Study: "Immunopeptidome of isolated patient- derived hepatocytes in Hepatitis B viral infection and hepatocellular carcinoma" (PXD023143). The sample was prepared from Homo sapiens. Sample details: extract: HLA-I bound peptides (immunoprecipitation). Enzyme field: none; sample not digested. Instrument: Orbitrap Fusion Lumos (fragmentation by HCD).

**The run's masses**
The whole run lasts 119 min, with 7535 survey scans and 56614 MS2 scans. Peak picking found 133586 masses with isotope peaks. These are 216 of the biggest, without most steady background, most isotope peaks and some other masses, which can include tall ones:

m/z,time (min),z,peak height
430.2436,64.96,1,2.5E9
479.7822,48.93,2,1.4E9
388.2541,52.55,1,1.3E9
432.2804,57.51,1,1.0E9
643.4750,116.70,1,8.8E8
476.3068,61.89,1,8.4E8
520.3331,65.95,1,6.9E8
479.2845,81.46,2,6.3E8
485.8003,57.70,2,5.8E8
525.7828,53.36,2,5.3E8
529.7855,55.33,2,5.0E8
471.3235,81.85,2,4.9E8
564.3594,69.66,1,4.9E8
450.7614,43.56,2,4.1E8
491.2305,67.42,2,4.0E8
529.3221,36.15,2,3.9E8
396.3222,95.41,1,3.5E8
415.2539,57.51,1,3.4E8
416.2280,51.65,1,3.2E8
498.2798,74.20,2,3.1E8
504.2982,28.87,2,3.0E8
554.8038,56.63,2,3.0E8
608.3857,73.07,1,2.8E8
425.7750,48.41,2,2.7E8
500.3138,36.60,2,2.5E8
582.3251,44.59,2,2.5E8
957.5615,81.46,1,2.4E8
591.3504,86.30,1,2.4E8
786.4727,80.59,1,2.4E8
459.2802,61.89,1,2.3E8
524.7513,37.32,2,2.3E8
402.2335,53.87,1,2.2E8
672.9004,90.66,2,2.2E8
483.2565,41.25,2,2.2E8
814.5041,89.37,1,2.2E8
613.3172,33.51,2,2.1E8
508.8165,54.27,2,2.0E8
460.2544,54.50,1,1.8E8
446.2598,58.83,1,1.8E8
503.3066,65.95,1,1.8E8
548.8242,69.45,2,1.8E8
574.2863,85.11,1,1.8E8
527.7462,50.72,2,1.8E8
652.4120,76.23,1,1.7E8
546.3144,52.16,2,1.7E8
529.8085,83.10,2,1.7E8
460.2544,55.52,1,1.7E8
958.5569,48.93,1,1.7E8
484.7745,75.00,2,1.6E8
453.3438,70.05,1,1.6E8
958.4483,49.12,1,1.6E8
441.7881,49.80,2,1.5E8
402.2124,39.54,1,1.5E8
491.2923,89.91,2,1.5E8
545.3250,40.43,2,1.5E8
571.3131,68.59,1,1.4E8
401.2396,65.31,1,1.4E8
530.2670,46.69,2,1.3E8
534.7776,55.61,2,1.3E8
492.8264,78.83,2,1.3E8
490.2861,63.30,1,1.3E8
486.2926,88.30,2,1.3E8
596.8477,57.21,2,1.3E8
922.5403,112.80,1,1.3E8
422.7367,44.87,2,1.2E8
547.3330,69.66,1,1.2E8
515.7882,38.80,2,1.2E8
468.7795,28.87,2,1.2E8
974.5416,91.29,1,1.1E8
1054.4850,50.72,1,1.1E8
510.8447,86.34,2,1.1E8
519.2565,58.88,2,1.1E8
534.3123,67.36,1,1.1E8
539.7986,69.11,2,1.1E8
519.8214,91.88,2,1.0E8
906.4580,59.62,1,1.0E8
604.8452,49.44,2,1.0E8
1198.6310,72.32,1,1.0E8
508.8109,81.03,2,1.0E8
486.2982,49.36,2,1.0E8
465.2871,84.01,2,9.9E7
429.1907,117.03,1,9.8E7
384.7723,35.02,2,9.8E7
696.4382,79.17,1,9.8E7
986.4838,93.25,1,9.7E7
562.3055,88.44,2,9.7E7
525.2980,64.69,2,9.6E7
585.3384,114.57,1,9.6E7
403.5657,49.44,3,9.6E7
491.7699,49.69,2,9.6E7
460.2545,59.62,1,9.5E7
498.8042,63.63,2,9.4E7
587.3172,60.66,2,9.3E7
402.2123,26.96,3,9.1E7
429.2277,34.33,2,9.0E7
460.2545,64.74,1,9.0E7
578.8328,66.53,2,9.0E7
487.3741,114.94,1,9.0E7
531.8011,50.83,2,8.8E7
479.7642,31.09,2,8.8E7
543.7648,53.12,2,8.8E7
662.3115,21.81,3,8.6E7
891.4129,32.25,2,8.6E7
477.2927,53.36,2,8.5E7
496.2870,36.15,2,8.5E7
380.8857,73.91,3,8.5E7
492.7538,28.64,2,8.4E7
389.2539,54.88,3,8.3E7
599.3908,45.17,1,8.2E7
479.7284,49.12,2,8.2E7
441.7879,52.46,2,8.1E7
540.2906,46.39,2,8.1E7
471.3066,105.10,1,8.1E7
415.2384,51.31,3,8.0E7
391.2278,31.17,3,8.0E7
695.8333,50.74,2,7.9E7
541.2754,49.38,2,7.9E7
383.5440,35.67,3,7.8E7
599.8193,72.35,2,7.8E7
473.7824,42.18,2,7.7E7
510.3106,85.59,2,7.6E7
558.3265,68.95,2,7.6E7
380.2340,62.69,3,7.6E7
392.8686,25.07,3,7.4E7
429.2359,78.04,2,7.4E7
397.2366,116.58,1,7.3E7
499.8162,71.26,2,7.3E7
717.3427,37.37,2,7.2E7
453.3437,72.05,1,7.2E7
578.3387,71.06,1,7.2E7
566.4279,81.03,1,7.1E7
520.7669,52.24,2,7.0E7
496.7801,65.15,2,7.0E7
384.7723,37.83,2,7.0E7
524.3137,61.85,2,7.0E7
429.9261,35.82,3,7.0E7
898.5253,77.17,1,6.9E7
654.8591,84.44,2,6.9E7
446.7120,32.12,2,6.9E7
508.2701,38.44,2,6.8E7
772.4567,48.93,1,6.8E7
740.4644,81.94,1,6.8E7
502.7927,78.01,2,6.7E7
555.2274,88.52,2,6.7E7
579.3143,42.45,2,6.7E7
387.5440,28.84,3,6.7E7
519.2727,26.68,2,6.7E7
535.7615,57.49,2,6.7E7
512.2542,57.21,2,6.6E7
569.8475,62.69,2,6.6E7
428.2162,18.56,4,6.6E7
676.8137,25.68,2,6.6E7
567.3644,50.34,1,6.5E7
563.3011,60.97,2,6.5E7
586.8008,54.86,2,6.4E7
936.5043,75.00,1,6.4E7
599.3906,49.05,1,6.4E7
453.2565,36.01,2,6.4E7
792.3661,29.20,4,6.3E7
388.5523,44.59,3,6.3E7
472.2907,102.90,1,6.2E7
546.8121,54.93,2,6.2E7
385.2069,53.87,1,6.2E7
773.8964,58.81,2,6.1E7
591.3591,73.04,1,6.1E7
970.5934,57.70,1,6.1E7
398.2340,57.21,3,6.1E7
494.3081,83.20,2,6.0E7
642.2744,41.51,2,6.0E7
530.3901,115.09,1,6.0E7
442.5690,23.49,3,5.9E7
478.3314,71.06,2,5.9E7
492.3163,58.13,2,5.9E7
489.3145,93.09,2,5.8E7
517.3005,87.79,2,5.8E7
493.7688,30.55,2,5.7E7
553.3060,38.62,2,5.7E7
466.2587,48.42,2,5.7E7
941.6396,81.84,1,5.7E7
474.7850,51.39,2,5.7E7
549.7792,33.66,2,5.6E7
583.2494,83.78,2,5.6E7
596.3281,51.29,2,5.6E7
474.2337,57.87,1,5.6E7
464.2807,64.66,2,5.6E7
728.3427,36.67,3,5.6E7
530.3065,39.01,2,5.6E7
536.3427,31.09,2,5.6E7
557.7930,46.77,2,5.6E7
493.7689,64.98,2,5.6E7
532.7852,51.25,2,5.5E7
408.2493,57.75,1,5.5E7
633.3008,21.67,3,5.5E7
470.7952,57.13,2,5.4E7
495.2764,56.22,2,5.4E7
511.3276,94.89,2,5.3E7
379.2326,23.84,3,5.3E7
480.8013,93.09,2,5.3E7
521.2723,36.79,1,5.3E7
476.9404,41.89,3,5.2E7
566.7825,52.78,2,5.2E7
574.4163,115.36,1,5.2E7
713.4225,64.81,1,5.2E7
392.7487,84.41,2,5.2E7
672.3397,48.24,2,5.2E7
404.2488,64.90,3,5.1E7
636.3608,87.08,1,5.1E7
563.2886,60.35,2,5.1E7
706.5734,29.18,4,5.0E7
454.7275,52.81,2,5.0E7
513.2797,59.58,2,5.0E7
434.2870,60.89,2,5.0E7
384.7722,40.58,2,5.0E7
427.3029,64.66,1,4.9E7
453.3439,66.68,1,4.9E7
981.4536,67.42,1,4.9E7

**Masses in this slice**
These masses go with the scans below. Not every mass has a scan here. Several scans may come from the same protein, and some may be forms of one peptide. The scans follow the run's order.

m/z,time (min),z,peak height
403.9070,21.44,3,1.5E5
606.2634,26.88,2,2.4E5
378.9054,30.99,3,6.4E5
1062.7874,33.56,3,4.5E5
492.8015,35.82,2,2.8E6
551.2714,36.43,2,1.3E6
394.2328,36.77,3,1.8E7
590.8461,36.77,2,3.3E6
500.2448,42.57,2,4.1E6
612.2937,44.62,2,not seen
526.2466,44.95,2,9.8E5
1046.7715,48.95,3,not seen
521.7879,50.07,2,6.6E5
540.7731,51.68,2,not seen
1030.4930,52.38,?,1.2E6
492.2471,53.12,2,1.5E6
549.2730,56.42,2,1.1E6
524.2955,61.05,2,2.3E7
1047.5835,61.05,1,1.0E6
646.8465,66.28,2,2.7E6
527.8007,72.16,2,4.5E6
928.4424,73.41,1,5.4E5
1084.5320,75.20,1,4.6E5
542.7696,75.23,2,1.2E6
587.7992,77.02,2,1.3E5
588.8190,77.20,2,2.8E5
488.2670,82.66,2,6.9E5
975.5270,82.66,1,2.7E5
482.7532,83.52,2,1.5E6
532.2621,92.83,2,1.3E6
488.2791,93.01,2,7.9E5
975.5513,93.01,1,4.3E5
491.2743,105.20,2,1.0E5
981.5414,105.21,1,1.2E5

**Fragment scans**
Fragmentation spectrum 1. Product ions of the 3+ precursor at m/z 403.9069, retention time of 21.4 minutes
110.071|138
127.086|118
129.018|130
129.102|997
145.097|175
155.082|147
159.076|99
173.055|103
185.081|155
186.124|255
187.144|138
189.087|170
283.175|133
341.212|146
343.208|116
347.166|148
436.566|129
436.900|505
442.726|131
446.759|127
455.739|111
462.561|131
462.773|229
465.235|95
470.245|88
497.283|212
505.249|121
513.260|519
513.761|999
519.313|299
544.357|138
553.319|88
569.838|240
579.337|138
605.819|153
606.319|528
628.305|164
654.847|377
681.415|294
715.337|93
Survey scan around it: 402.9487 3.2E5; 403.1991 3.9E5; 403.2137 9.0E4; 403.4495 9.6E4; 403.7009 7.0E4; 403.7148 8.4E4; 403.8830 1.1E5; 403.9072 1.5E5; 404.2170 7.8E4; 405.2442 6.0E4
Peptide call: ATLDKHLRQK
Confidence: 99%
Source protein: Zinc finger protein 296 (ZNF296, Q8WUU4)
Annotated peaks: 129.102 is y1-H2O, 519.313 is y8++, 681.415 is y5, 569.838 is y9++, 462.773 is y7++, 145.097 is a2, 155.082 is b2-H2O, 341.212 is y5++, 110.071 is H immonium, 544.357 is y4

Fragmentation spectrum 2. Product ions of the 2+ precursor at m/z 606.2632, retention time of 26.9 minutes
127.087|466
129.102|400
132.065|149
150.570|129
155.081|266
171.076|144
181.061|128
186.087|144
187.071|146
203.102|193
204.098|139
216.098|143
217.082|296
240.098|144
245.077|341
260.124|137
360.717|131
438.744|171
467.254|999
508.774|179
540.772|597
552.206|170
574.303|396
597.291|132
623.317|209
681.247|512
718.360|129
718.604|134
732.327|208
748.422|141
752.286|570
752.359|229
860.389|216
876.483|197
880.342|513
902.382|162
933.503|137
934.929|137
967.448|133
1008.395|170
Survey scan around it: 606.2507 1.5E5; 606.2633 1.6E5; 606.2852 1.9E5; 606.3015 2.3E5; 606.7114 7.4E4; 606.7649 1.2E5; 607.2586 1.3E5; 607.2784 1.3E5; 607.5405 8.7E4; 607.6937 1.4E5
Peptide call: DESQEGKQQY
Confidence: 90%
Source protein: Succinate dehydrogenase [ubiquinone] iron-sulfur subunit, mitochondrial (SDHB, P21912)
Annotated peaks: 245.077 is b2, 217.082 is a2, 752.359 is y6, 623.317 is y5, 902.382 is b8, 967.448 is y8

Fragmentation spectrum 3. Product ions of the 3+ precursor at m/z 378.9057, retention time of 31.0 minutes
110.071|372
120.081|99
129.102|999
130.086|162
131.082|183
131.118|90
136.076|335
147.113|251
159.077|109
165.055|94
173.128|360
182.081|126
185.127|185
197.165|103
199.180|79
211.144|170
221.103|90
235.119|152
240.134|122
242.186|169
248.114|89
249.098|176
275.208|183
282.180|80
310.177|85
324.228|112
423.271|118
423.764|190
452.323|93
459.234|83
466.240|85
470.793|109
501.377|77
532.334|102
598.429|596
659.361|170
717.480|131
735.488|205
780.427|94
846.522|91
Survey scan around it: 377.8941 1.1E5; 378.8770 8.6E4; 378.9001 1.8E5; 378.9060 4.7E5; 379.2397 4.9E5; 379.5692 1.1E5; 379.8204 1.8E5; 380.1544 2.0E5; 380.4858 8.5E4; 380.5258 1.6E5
Peptide call: ASIQHPLIKK
Confidence: 99%
Source protein: Sacsin (SACS, Q9NZJ4)
Annotated peaks: 129.102 is y1-H2O, 598.429 is y5, 110.071 is H immonium, 147.113 is y1, 735.488 is y6, 423.764 is y7-NH3++, 131.082 is a2, 275.208 is y2, 130.086 is y1-NH3, 324.228 is int(PLI), 159.077 is b2, 532.334 is y9++, 452.323 is int(PLIK), 846.522 is y7-NH3, 466.240 is int(SIQH), 501.377 is y4

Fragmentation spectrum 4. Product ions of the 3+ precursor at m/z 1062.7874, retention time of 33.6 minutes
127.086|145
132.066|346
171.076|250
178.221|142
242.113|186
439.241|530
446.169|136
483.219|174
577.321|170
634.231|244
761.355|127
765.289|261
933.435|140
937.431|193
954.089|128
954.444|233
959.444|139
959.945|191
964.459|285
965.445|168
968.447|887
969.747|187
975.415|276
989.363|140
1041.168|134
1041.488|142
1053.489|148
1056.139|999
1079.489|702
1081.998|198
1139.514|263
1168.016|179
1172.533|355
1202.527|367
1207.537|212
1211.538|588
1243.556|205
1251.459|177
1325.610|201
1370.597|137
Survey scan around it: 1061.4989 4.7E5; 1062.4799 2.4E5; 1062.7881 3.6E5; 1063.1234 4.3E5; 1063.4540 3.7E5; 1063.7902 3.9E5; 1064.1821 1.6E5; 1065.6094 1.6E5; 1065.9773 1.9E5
Peptide call: no confident match

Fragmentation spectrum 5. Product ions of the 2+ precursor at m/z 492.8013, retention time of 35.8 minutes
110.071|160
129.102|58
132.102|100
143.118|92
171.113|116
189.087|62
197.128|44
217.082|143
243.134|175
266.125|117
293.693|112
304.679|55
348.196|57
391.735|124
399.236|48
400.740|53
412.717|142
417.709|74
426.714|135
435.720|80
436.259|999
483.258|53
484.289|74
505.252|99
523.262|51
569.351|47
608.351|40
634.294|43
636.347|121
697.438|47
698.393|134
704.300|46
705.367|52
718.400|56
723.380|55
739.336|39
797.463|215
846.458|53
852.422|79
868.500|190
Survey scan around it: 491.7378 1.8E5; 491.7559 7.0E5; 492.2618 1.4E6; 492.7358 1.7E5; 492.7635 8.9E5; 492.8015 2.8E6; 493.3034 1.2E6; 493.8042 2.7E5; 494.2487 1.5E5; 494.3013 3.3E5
Peptide call: VAVERARAL
Confidence: 98%
Source protein: Guanine nucleotide exchange factor DBS (MCF2L, O15068)
Annotated peaks: 797.463 is y7-NH3, 868.500 is y8-NH3, 698.393 is y6-NH3, 391.735 is b7++, 171.113 is b2, 293.693 is y5++, 132.102 is y1, 143.118 is a2, 484.289 is p-NH3++, 304.679 is b6-H2O++, 399.236 is y7-NH3++, 569.351 is y5-NH3, 608.351 is b6-H2O
Likely interfering peptide: HQKEISEL (2+), giving 266.125 is b2, 523.262 is b4, 636.347 is b5, 718.400 is y6, 723.380 is b6, 846.458 is y7, 852.422 is b7

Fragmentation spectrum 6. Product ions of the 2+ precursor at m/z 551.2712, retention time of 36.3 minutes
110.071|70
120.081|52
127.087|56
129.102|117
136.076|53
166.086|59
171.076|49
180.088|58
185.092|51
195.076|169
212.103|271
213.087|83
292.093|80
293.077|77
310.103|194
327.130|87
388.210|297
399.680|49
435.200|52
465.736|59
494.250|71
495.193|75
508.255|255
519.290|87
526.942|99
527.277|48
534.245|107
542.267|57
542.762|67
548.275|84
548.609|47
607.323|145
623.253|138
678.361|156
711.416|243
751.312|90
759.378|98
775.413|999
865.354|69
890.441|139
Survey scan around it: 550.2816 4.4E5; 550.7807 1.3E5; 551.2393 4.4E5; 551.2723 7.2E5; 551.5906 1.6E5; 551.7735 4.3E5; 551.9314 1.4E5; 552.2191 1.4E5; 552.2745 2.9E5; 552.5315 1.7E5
Peptide call: NPDPAVSRVM(ox)
Confidence: 99%
Source protein: Inter-alpha-trypsin inhibitor heavy chain H4 (ITIH4, Q14624)
Annotated peaks: 775.413 is y7, 388.210 is y7++, 212.103 is b2, 508.255 is y4, 711.416 is y7-CH4SO, 310.103 is b3-NH3, 195.076 is b2-NH3, 678.361 is y6, 607.323 is y5, 890.441 is y8, 327.130 is b3, 213.087 is int(PD), 494.250 is y9++, 542.762 is p-NH3++, 542.267 is p-H2O++, 185.092 is int(PD-CO)

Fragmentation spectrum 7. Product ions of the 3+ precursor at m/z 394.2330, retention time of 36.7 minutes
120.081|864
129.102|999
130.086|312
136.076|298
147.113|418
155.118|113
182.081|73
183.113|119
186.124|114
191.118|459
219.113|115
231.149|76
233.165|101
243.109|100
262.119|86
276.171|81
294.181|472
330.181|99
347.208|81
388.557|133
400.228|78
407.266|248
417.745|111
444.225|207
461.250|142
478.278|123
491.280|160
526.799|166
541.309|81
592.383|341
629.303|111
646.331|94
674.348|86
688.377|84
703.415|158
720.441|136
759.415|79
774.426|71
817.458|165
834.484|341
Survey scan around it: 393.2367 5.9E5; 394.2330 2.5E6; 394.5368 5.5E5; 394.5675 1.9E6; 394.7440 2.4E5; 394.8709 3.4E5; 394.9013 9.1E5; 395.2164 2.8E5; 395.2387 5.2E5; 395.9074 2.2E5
Peptide call: KAFNQGKIFK
Confidence: 99%
Source protein: Elongation factor 1-gamma (EEF1G, P26641)
Annotated peaks: 129.102 is y1-H2O, 120.081 is F immonium, 294.181 is y2, 191.118 is int(AF-CO), 147.113 is y1, 834.484 is y7, 592.383 is y5, 130.086 is y1-NH3, 407.266 is y3, 444.225 is b4-NH3, 526.799 is y9++, 817.458 is y7-NH3, 491.280 is y8++, 703.415 is y6-NH3, 461.250 is b4, 720.441 is y6, 388.557 is p-NH3+++, 183.113 is b2-NH3, 219.113 is int(AF), 186.124 is int(GK), 417.745 is y7++, 629.303 is b6-NH3, 243.109 is int(NQ), 330.181 is b3-NH3, 646.331 is b6, 262.119 is int(FN), 276.171 is y2-H2O, 347.208 is b3, 774.426 is b7

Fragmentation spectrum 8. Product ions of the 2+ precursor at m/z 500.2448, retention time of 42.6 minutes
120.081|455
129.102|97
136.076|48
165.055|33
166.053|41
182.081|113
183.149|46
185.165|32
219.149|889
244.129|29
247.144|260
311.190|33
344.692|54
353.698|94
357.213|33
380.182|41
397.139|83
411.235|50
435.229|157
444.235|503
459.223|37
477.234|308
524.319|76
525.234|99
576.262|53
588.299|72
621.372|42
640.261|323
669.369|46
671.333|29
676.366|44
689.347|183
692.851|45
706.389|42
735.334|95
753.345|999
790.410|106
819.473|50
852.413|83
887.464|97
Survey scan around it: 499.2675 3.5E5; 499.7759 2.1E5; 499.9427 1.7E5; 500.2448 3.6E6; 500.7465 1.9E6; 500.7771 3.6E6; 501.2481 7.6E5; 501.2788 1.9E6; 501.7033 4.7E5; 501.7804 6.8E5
Peptide call: FVIDKSGSM(ox)
Confidence: 99%
Source protein: Inter-alpha-trypsin inhibitor heavy chain H4 (ITIH4, Q14624)
Annotated peaks: 753.345 is y7, 219.149 is a2, 120.081 is F immonium, 640.261 is y6, 247.144 is b2, 689.347 is y7-CH4SO, 525.234 is y5, 735.334 is y7-H2O, 397.139 is y4, 852.413 is y8, 576.262 is y6-CH4SO, 166.053 is y1, 357.213 is int(IDK), 244.129 is int(DK)
Likely interfering peptide: LPNKAPPTY (2+), giving 182.081 is y1, 380.182 is y3, 477.234 is y4, 524.319 is b5, 621.372 is b6, 676.366 is y6, 790.410 is y7, 819.473 is b8, 887.464 is y8

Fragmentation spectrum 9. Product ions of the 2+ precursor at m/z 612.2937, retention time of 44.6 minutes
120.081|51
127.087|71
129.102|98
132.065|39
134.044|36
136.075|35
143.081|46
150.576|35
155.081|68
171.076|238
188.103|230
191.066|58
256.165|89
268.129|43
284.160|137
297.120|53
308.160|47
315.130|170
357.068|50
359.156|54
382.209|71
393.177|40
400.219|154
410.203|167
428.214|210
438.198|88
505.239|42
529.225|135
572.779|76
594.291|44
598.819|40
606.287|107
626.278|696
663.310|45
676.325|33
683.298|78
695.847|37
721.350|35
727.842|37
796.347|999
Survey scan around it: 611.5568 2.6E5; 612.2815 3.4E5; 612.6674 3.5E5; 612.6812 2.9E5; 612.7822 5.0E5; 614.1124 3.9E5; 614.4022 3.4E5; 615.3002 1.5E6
Peptide call: no confident match

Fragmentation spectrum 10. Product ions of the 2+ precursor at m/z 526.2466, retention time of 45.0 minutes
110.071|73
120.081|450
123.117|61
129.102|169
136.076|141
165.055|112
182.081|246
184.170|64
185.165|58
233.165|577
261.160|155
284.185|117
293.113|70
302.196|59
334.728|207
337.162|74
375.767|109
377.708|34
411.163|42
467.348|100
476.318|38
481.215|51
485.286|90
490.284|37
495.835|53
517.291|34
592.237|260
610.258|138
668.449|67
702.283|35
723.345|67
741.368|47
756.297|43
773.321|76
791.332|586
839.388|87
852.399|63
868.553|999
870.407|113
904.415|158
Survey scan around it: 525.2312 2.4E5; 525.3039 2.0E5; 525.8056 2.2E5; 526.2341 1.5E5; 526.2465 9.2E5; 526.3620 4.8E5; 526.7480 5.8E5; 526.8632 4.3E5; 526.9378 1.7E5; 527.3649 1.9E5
Peptide call: FLAQHGSEY
Confidence: 99%
Source protein: Procollagen-lysine,2-oxoglutarate 5-dioxygenase 1 (PLOD1, Q02809)
Annotated peaks: 791.332 is y7, 233.165 is a2, 120.081 is F immonium, 592.237 is y5, 182.081 is y1, 904.415 is y8, 261.160 is b2, 136.076 is Y immonium, 870.407 is b8, 773.321 is y7-H2O, 337.162 is int(AQH), 110.071 is H immonium, 293.113 is y2-H2O, 852.399 is b8-H2O, 741.368 is b7, 411.163 is int(HGSE), 702.283 is y6-H2O

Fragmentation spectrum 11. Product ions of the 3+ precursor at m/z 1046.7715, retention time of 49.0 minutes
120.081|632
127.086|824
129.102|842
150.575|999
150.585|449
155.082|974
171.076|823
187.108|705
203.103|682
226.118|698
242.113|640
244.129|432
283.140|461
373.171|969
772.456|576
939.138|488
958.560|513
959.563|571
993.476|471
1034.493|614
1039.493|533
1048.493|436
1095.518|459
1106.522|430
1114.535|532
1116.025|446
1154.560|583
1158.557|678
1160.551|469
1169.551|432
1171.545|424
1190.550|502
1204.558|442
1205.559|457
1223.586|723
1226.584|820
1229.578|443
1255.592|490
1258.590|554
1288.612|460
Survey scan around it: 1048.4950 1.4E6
Peptide call: no reliable match

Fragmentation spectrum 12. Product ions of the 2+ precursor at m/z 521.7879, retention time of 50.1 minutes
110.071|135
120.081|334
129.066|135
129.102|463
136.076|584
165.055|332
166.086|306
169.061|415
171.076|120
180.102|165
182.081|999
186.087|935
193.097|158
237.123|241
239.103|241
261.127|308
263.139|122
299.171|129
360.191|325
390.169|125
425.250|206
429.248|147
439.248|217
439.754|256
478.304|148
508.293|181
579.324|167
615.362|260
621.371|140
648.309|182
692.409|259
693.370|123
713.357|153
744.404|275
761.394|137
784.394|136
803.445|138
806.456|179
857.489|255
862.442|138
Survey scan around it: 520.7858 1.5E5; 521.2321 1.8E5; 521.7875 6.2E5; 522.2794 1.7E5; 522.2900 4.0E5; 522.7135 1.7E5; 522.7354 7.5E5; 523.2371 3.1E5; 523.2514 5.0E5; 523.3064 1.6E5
Peptide call: GQIEHKLAF
Confidence: 99%
Source protein: Lipid droplet-associated hydrolase (LDAH, Q9H6V9)
Annotated peaks: 186.087 is b2, 169.061 is b2-NH3, 120.081 is F immonium, 166.086 is y1, 744.404 is y6, 615.362 is y5, 857.489 is y7, 237.123 is y2, 439.248 is b8++, 806.456 is b7, 478.304 is y4, 429.248 is y7++, 110.071 is H immonium, 299.171 is b3, 693.370 is b6

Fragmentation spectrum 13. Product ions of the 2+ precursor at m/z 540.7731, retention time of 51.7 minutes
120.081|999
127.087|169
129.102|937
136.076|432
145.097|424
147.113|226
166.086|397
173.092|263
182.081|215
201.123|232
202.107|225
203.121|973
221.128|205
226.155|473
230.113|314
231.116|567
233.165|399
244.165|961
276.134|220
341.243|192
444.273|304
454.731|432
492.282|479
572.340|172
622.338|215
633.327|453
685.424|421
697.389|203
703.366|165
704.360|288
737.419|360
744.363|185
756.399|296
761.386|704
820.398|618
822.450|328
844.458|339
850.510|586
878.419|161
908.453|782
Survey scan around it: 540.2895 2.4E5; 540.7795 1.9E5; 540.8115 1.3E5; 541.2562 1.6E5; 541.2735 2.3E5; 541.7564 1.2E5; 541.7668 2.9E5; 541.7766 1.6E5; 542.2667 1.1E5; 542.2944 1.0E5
Peptide call: ATFQM(ox)ELPK
Confidence: 99%
Source protein: Inter-alpha-trypsin inhibitor heavy chain H4 (ITIH4, Q14624)
Annotated peaks: 120.081 is F immonium, 244.165 is y2, 129.102 is y1-H2O, 908.453 is y7, 761.386 is y6, 226.155 is y2-H2O, 633.327 is y5, 454.731 is y7++, 145.097 is a2, 844.458 is y7-CH4SO, 173.092 is b2, 147.113 is y1, 697.389 is y6-CH4SO, 744.363 is y6-NH3

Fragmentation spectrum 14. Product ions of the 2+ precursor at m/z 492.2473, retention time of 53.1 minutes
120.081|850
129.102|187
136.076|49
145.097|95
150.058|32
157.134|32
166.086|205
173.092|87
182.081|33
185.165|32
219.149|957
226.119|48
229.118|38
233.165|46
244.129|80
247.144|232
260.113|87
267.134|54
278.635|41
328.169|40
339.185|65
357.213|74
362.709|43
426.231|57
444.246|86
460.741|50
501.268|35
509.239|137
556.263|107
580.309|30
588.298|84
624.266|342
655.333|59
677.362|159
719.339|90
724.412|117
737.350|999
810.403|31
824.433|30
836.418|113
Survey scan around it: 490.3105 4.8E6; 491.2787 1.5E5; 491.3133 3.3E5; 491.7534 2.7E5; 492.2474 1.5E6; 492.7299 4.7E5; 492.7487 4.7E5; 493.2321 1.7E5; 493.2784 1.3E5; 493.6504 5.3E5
Relative to scan 8, this peptide measures about 16.00 Da lighter. Recurring here: that scan's b2. Moved by the same mass: scan 8's y1 to 150.058, y5 to 509.239, y6 to 624.266, y7 to 737.350, y8 to 836.418.
Peptide call: FVIDKSGSM
Confidence: 99%
Source protein: Inter-alpha-trypsin inhibitor heavy chain H4 (ITIH4, Q14624)
Annotated peaks: 737.350 is y7, 219.149 is a2, 120.081 is F immonium, 624.266 is y6, 247.144 is b2, 509.239 is y5, 836.418 is y8, 719.339 is y7-H2O, 444.246 is int(IDKS), 244.129 is int(DK), 357.213 is int(IDK), 229.118 is int(ID), 150.058 is y1

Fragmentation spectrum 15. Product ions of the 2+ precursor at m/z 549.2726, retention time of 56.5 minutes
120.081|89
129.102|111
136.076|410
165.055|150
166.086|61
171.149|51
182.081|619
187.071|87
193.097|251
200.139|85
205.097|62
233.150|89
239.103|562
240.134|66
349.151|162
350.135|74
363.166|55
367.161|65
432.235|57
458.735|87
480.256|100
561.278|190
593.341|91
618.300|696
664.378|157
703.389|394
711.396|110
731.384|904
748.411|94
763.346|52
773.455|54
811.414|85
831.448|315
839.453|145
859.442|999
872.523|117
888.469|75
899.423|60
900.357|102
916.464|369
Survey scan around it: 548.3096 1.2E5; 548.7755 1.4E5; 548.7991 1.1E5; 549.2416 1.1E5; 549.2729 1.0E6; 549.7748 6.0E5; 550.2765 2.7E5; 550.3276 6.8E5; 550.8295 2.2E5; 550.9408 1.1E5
Peptide call: RQFEGLQGY
Confidence: 99%
Source protein: Zinc finger protein 780A (ZNF780A, O75290)
Annotated peaks: 859.442 is b7, 731.384 is b6, 618.300 is b5, 182.081 is y1, 239.103 is y2, 136.076 is Y immonium, 703.389 is a6, 916.464 is b8, 831.448 is a7, 561.278 is b4, 349.151 is y3-H2O, 120.081 is F immonium, 458.735 is b8++, 187.071 is int(EG), 888.469 is a8, 350.135 is y3-NH3, 367.161 is y3, 432.235 is b3

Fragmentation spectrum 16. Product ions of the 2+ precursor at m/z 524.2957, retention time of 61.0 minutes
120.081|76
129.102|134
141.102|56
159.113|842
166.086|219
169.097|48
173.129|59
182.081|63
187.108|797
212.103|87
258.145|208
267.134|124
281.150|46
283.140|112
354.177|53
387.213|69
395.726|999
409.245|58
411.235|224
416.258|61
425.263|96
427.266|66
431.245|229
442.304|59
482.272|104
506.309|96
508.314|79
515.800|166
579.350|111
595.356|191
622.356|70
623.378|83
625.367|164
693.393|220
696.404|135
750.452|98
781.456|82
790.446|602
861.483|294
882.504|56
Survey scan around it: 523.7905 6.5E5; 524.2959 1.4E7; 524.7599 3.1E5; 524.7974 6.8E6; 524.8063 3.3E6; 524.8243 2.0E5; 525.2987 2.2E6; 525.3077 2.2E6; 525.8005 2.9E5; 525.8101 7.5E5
Peptide call: SVAPNAKITF
Confidence: 99%
Source protein: Inter-alpha-trypsin inhibitor heavy chain H4 (ITIH4, Q14624)
Annotated peaks: 395.726 is y7++, 159.113 is a2, 187.108 is b2, 790.446 is y7, 861.483 is y8, 431.245 is y8++, 411.235 is int(PNAK), 693.393 is y6, 166.086 is y1, 258.145 is b3, 625.367 is int(PNAKIT), 267.134 is y2, 283.140 is int(APN), 579.350 is y5, 212.103 is int(PN), 781.456 is b8, 508.314 is y4, 120.081 is F immonium, 387.213 is y7-NH3++, 427.266 is int(NAKI), 882.504 is b9, 354.177 is int(APNA), 169.097 is b2-H2O

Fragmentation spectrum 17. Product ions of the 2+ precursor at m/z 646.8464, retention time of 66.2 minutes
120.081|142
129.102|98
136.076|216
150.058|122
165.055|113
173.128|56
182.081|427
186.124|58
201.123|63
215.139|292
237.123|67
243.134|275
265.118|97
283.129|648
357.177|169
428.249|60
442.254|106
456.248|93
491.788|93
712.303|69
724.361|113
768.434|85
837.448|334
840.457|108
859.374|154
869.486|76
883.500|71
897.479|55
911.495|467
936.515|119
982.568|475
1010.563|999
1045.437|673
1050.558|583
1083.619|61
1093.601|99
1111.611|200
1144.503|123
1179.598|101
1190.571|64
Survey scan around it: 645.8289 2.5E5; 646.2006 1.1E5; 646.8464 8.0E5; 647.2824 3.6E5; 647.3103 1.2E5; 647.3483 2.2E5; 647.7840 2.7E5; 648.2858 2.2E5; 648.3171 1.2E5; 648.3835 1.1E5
Peptide call: LENVIRDAVTY
Confidence: 99%
Source protein: Histone H4 (H4C1, P62805)
Annotated peaks: 1010.563 is b9, 283.129 is y2, 1050.558 is y9, 982.568 is a9, 911.495 is b8, 182.081 is y1, 837.448 is y7, 215.139 is a2, 243.134 is b2, 136.076 is Y immonium, 1111.611 is b10, 357.177 is b3, 936.515 is y8, 724.361 is y6, 840.457 is b7, 1179.598 is y10, 1093.601 is b10-H2O, 265.118 is y2-H2O, 456.248 is b4, 883.500 is a8, 201.123 is int(VT), 1083.619 is a10, 428.249 is a4, 173.128 is int(VT-CO)

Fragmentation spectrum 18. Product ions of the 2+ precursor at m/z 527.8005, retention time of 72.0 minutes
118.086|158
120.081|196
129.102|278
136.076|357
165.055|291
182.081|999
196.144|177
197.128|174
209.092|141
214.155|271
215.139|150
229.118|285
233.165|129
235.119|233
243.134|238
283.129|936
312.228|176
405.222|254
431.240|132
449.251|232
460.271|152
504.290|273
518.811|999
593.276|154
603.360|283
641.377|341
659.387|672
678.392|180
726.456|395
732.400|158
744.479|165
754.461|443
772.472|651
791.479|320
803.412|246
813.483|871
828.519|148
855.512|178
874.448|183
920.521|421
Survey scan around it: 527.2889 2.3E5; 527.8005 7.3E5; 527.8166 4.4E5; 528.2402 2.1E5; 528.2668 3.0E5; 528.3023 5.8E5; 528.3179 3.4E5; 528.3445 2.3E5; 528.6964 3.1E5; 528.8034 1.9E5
Peptide call: HPLTPLITY
Confidence: 99%
Source protein: Lymphoid enhancer-binding factor 1 (LEF1, Q9UJU2) (or a close relative)
Annotated peaks: 182.081 is y1, 283.129 is y2, 659.387 is b6, 772.472 is b7, 754.461 is b7-H2O, 136.076 is Y immonium, 641.377 is b6-H2O, 235.119 is b2, 449.251 is b4, 855.512 is b8-H2O, 744.479 is a7, 431.240 is b4-H2O

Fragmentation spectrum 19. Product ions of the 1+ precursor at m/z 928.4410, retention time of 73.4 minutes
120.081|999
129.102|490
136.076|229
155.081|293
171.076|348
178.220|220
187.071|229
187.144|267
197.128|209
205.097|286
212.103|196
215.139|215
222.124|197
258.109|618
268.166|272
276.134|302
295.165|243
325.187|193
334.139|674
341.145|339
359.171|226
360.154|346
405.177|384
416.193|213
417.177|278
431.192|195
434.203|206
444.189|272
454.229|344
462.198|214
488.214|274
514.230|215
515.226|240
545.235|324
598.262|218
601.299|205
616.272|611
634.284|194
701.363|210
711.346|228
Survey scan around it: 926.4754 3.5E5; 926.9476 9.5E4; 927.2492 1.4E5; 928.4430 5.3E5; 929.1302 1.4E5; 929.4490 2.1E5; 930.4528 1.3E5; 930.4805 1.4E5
Peptide call: GAFGEATLY
Confidence: 90%
Source protein: Serine/threonine-protein kinase Nek9 (NEK9, Q8TD19)
Annotated peaks: 120.081 is F immonium, 334.139 is int(FGE), 258.109 is int(GEA), 616.272 is b7-H2O, 405.177 is int(AFGE), 276.134 is b3, 444.189 is b5-H2O, 295.165 is y2, 515.226 is b6-H2O, 136.076 is Y immonium, 462.198 is b5, 434.203 is a5, 634.284 is b7

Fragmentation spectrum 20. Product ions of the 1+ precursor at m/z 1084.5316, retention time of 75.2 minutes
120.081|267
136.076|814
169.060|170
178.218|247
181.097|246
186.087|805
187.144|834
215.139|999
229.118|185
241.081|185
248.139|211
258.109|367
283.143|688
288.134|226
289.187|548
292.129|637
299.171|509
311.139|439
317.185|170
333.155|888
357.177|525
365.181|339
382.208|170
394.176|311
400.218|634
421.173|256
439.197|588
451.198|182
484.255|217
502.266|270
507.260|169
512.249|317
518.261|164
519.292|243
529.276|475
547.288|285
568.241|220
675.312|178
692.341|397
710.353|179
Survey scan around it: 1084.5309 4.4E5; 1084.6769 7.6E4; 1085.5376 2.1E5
Peptide call: TLGQFYQEV
Confidence: 98%
Source protein: Inter-alpha-trypsin inhibitor heavy chain H4 (ITIH4, Q14624)
Annotated peaks: 215.139 is b2, 333.155 is int(GQF), 187.144 is a2, 136.076 is Y immonium, 400.218 is b4, 439.197 is int(QFY), 357.177 is y3-H2O, 299.171 is int(LGQ), 529.276 is b5-H2O, 692.341 is b6-H2O, 547.288 is b5, 120.081 is F immonium, 421.173 is int(YQE), 519.292 is a5, 568.241 is int(FYQE), 229.118 is y2-H2O, 710.353 is b6, 382.208 is b4-H2O

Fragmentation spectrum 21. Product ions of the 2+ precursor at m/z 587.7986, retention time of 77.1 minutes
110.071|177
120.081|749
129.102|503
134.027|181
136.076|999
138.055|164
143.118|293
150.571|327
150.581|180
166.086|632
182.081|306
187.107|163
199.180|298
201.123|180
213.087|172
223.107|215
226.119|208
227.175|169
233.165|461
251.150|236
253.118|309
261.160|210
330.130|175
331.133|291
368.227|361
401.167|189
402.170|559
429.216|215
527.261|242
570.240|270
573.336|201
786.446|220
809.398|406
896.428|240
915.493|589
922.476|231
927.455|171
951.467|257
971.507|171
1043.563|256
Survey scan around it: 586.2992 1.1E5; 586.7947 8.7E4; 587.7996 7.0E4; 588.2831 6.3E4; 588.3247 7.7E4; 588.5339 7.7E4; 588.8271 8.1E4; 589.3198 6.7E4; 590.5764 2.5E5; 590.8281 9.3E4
Peptide call: HIFEPQGISF
Confidence: 90%
Source protein: Inter-alpha-trypsin inhibitor heavy chain H4 (ITIH4, Q14624)
Annotated peaks: 120.081 is F immonium, 166.086 is y1, 809.398 is b7, 253.118 is y2, 527.261 is b4, 251.150 is b2, 922.476 is b8, 110.071 is H immonium

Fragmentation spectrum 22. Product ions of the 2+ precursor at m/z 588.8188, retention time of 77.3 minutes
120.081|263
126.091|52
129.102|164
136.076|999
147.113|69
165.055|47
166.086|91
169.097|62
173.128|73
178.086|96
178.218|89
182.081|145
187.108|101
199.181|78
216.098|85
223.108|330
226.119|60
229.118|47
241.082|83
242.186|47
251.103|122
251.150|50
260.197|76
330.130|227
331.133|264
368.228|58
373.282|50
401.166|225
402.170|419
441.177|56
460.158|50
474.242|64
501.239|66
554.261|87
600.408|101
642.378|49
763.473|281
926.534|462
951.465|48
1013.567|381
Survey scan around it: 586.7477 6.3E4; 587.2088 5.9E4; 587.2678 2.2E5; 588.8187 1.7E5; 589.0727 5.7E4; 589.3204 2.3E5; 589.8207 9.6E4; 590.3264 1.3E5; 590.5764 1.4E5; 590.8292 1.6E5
Peptide call: YSYYNLILK
Confidence: 99%
Source protein: UDP-glucose:glycoprotein glucosyltransferase 2 (UGGT2, Q9NYU1)
Annotated peaks: 136.076 is Y immonium, 926.534 is y7, 1013.567 is y8, 223.108 is a2, 763.473 is y6, 129.102 is y1-H2O, 251.103 is b2, 600.408 is y5, 554.261 is int(YYNL), 260.197 is y2, 147.113 is y1, 441.177 is int(YYN), 373.282 is y3, 242.186 is y2-H2O

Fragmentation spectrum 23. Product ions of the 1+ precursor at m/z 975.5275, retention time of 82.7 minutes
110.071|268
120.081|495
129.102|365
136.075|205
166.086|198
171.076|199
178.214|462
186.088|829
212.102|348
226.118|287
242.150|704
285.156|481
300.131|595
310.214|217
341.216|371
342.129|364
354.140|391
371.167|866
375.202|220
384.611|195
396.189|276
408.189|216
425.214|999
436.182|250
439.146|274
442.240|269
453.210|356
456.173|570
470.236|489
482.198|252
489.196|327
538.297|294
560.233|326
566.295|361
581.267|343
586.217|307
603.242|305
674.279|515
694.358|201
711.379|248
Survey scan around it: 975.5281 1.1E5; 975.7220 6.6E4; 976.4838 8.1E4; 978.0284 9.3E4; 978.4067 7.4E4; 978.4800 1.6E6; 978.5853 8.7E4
Peptide call: GQNAVLQVF
Confidence: 99%
Source protein: Transmembrane protease serine 3 (TMPRSS3, P57727)
Annotated peaks: 371.167 is b4, 186.088 is b2, 300.131 is b3, 120.081 is F immonium, 470.236 is b5, 285.156 is int(NAV), 354.140 is b4-NH3, 341.216 is int(VLQ), 566.295 is b6-NH3, 453.210 is b5-NH3, 442.240 is a5, 711.379 is b7, 375.202 is y3-H2O, 694.358 is b7-NH3, 166.086 is y1

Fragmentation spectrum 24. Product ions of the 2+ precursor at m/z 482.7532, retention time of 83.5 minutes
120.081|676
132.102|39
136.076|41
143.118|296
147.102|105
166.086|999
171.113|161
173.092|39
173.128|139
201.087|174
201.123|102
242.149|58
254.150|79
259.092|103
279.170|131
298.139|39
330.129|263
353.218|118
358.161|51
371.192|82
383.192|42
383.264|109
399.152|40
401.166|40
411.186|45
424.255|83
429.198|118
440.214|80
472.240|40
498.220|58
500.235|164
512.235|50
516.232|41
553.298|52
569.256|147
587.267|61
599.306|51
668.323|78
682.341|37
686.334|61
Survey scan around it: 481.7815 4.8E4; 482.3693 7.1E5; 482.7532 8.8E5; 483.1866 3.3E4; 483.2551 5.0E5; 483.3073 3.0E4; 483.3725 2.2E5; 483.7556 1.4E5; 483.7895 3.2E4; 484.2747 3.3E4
Peptide call: AVAEEVSLF
Confidence: 98%
Source protein: NADPH--cytochrome P450 reductase (POR, P16435)
Annotated peaks: 166.086 is y1, 120.081 is F immonium, 143.118 is a2, 330.129 is int(AEE), 201.087 is int(AE), 500.235 is b5, 171.113 is b2, 173.128 is int(SL-CO), 279.170 is y2, 429.198 is int(VAEE), 259.092 is int(EE), 201.123 is int(SL), 371.192 is b4, 668.323 is b7-H2O, 686.334 is b7, 242.149 is b3, 358.161 is int(EEV), 599.306 is b6, 472.240 is a5, 173.092 is int(AE-CO)

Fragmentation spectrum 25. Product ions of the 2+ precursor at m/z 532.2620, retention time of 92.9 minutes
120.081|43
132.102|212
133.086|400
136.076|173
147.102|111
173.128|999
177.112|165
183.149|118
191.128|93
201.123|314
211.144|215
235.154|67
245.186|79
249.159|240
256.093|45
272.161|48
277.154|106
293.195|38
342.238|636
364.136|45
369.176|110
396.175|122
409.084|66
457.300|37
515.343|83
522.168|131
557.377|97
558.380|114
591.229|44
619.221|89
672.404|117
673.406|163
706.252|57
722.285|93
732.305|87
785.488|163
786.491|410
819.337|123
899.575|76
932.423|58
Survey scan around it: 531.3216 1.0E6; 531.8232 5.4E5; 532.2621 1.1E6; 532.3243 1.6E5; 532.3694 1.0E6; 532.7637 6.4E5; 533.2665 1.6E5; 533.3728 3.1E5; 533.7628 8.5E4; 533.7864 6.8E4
Peptide call: SISCCIDPLI
Confidence: 90%
Source protein: Proteinase-activated receptor 1 (F2R, P25116)
Annotated peaks: 173.128 is a2, 342.238 is y3, 201.123 is b2, 132.102 is y1, 819.337 is b8, 722.285 is b7, 245.186 is y2, 932.423 is b9

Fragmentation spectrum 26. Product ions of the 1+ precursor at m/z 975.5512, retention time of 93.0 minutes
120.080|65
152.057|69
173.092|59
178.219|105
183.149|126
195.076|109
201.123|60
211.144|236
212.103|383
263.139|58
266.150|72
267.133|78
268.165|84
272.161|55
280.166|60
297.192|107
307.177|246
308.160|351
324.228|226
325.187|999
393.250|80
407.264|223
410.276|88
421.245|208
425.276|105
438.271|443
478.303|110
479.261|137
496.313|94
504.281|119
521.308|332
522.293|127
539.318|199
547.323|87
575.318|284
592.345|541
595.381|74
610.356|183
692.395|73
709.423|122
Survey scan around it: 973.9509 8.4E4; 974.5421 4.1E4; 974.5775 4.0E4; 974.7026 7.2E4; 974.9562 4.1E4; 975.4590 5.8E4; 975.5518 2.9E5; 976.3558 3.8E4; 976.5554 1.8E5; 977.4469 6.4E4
Peptide call: NPLLTAVTF
Confidence: 99%
Source protein: Inter-alpha-trypsin inhibitor heavy chain H4 (ITIH4, Q14624)
Annotated peaks: 325.187 is b3, 592.345 is b6-H2O, 438.271 is b4, 212.103 is b2, 521.308 is b5-H2O, 211.144 is int(PL), 324.228 is int(PLL), 421.245 is b4-NH3, 539.318 is b5, 610.356 is b6, 522.293 is b5-NH3, 183.149 is int(PL-CO), 709.423 is b7, 297.192 is a3, 425.276 is int(PLLT), 496.313 is int(PLLTA), 410.276 is a4, 267.133 is y2, 595.381 is int(PLLTAV), 692.395 is b7-NH3, 120.080 is F immonium, 201.123 is int(VT), 173.092 is int(TA), 272.161 is int(TAV)

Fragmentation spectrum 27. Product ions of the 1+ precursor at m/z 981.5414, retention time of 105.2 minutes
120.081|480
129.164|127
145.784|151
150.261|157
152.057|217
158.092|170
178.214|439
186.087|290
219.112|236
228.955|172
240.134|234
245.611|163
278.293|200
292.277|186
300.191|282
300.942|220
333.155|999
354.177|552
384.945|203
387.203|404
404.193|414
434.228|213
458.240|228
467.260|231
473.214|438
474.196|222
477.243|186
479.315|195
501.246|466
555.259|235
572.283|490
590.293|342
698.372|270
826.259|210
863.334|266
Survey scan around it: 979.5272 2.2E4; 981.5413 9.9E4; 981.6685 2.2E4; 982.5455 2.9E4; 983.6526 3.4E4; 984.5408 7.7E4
Peptide call: NAFASVILF
Confidence: 95%
Source protein: Elongation factor 1-gamma (EEF1G, P26641)
Annotated peaks: 333.155 is b3, 572.283 is b6-H2O, 120.081 is F immonium, 473.214 is b5-H2O, 404.193 is b4, 590.293 is b6, 186.087 is b2, 300.191 is int(SVI), 474.196 is b5-NH3, 158.092 is a2

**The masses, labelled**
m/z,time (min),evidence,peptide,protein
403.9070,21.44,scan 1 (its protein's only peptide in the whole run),ATLDKHLRQK,ZNF296 (rests on one peptide)
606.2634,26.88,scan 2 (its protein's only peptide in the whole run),DESQEGKQQY,SDHB (rests on one peptide)
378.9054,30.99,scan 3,ASIQHPLIKK,SACS
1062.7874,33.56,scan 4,not assigned,-
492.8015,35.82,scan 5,VAVERARAL,MCF2L
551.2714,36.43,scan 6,NPDPAVSRVM(ox),ITIH4
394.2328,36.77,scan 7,KAFNQGKIFK,EEF1G
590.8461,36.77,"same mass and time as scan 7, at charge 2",KAFNQGKIFK,EEF1G
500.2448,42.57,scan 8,FVIDKSGSM(ox),ITIH4
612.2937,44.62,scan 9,not assigned,-
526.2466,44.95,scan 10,FLAQHGSEY,PLOD1
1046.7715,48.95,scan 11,not assigned,-
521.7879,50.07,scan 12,GQIEHKLAF,LDAH
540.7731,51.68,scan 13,ATFQM(ox)ELPK,ITIH4
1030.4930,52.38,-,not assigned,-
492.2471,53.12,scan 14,FVIDKSGSM,ITIH4
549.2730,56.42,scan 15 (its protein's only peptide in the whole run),RQFEGLQGY,ZNF780A (rests on one peptide)
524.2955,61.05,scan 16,SVAPNAKITF,ITIH4
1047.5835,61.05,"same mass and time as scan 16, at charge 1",SVAPNAKITF,ITIH4
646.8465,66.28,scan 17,LENVIRDAVTY,H4C1
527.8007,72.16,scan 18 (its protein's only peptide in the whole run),HPLTPLITY,LEF1 (or a close relative) (rests on one peptide)
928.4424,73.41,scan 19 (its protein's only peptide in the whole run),GAFGEATLY,NEK9 (rests on one peptide)
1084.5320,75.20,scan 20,TLGQFYQEV,ITIH4
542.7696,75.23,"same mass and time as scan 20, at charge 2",TLGQFYQEV,ITIH4
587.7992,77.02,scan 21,HIFEPQGISF,ITIH4
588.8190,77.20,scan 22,YSYYNLILK,UGGT2
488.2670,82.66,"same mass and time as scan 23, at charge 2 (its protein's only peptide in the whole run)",GQNAVLQVF,TMPRSS3 (rests on one peptide)
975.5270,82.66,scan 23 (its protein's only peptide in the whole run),GQNAVLQVF,TMPRSS3 (rests on one peptide)
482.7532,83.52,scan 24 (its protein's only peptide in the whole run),AVAEEVSLF,POR (rests on one peptide)
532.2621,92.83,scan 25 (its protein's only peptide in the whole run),SISCCIDPLI,F2R (rests on one peptide)
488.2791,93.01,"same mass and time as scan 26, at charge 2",NPLLTAVTF,ITIH4
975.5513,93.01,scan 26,NPLLTAVTF,ITIH4
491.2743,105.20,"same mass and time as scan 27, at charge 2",NAFASVILF,EEF1G
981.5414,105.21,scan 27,NAFASVILF,EEF1G

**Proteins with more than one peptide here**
- Scans 6, 8, 13, 14, 16, 20, 21 and 26: 7 peptides of Inter-alpha-trypsin inhibitor heavy chain H4 (ITIH4, Q14624). These scans cover residues 67-75, 133-142, 177-186, 277-285, 459-467, 703-712 and 874-882 of its 930 residues.
- Scans 7 and 27: 2 peptides of Elongation factor 1-gamma (EEF1G, P26641). These scans cover residues 355-363 and 428-437 of its 437 residues.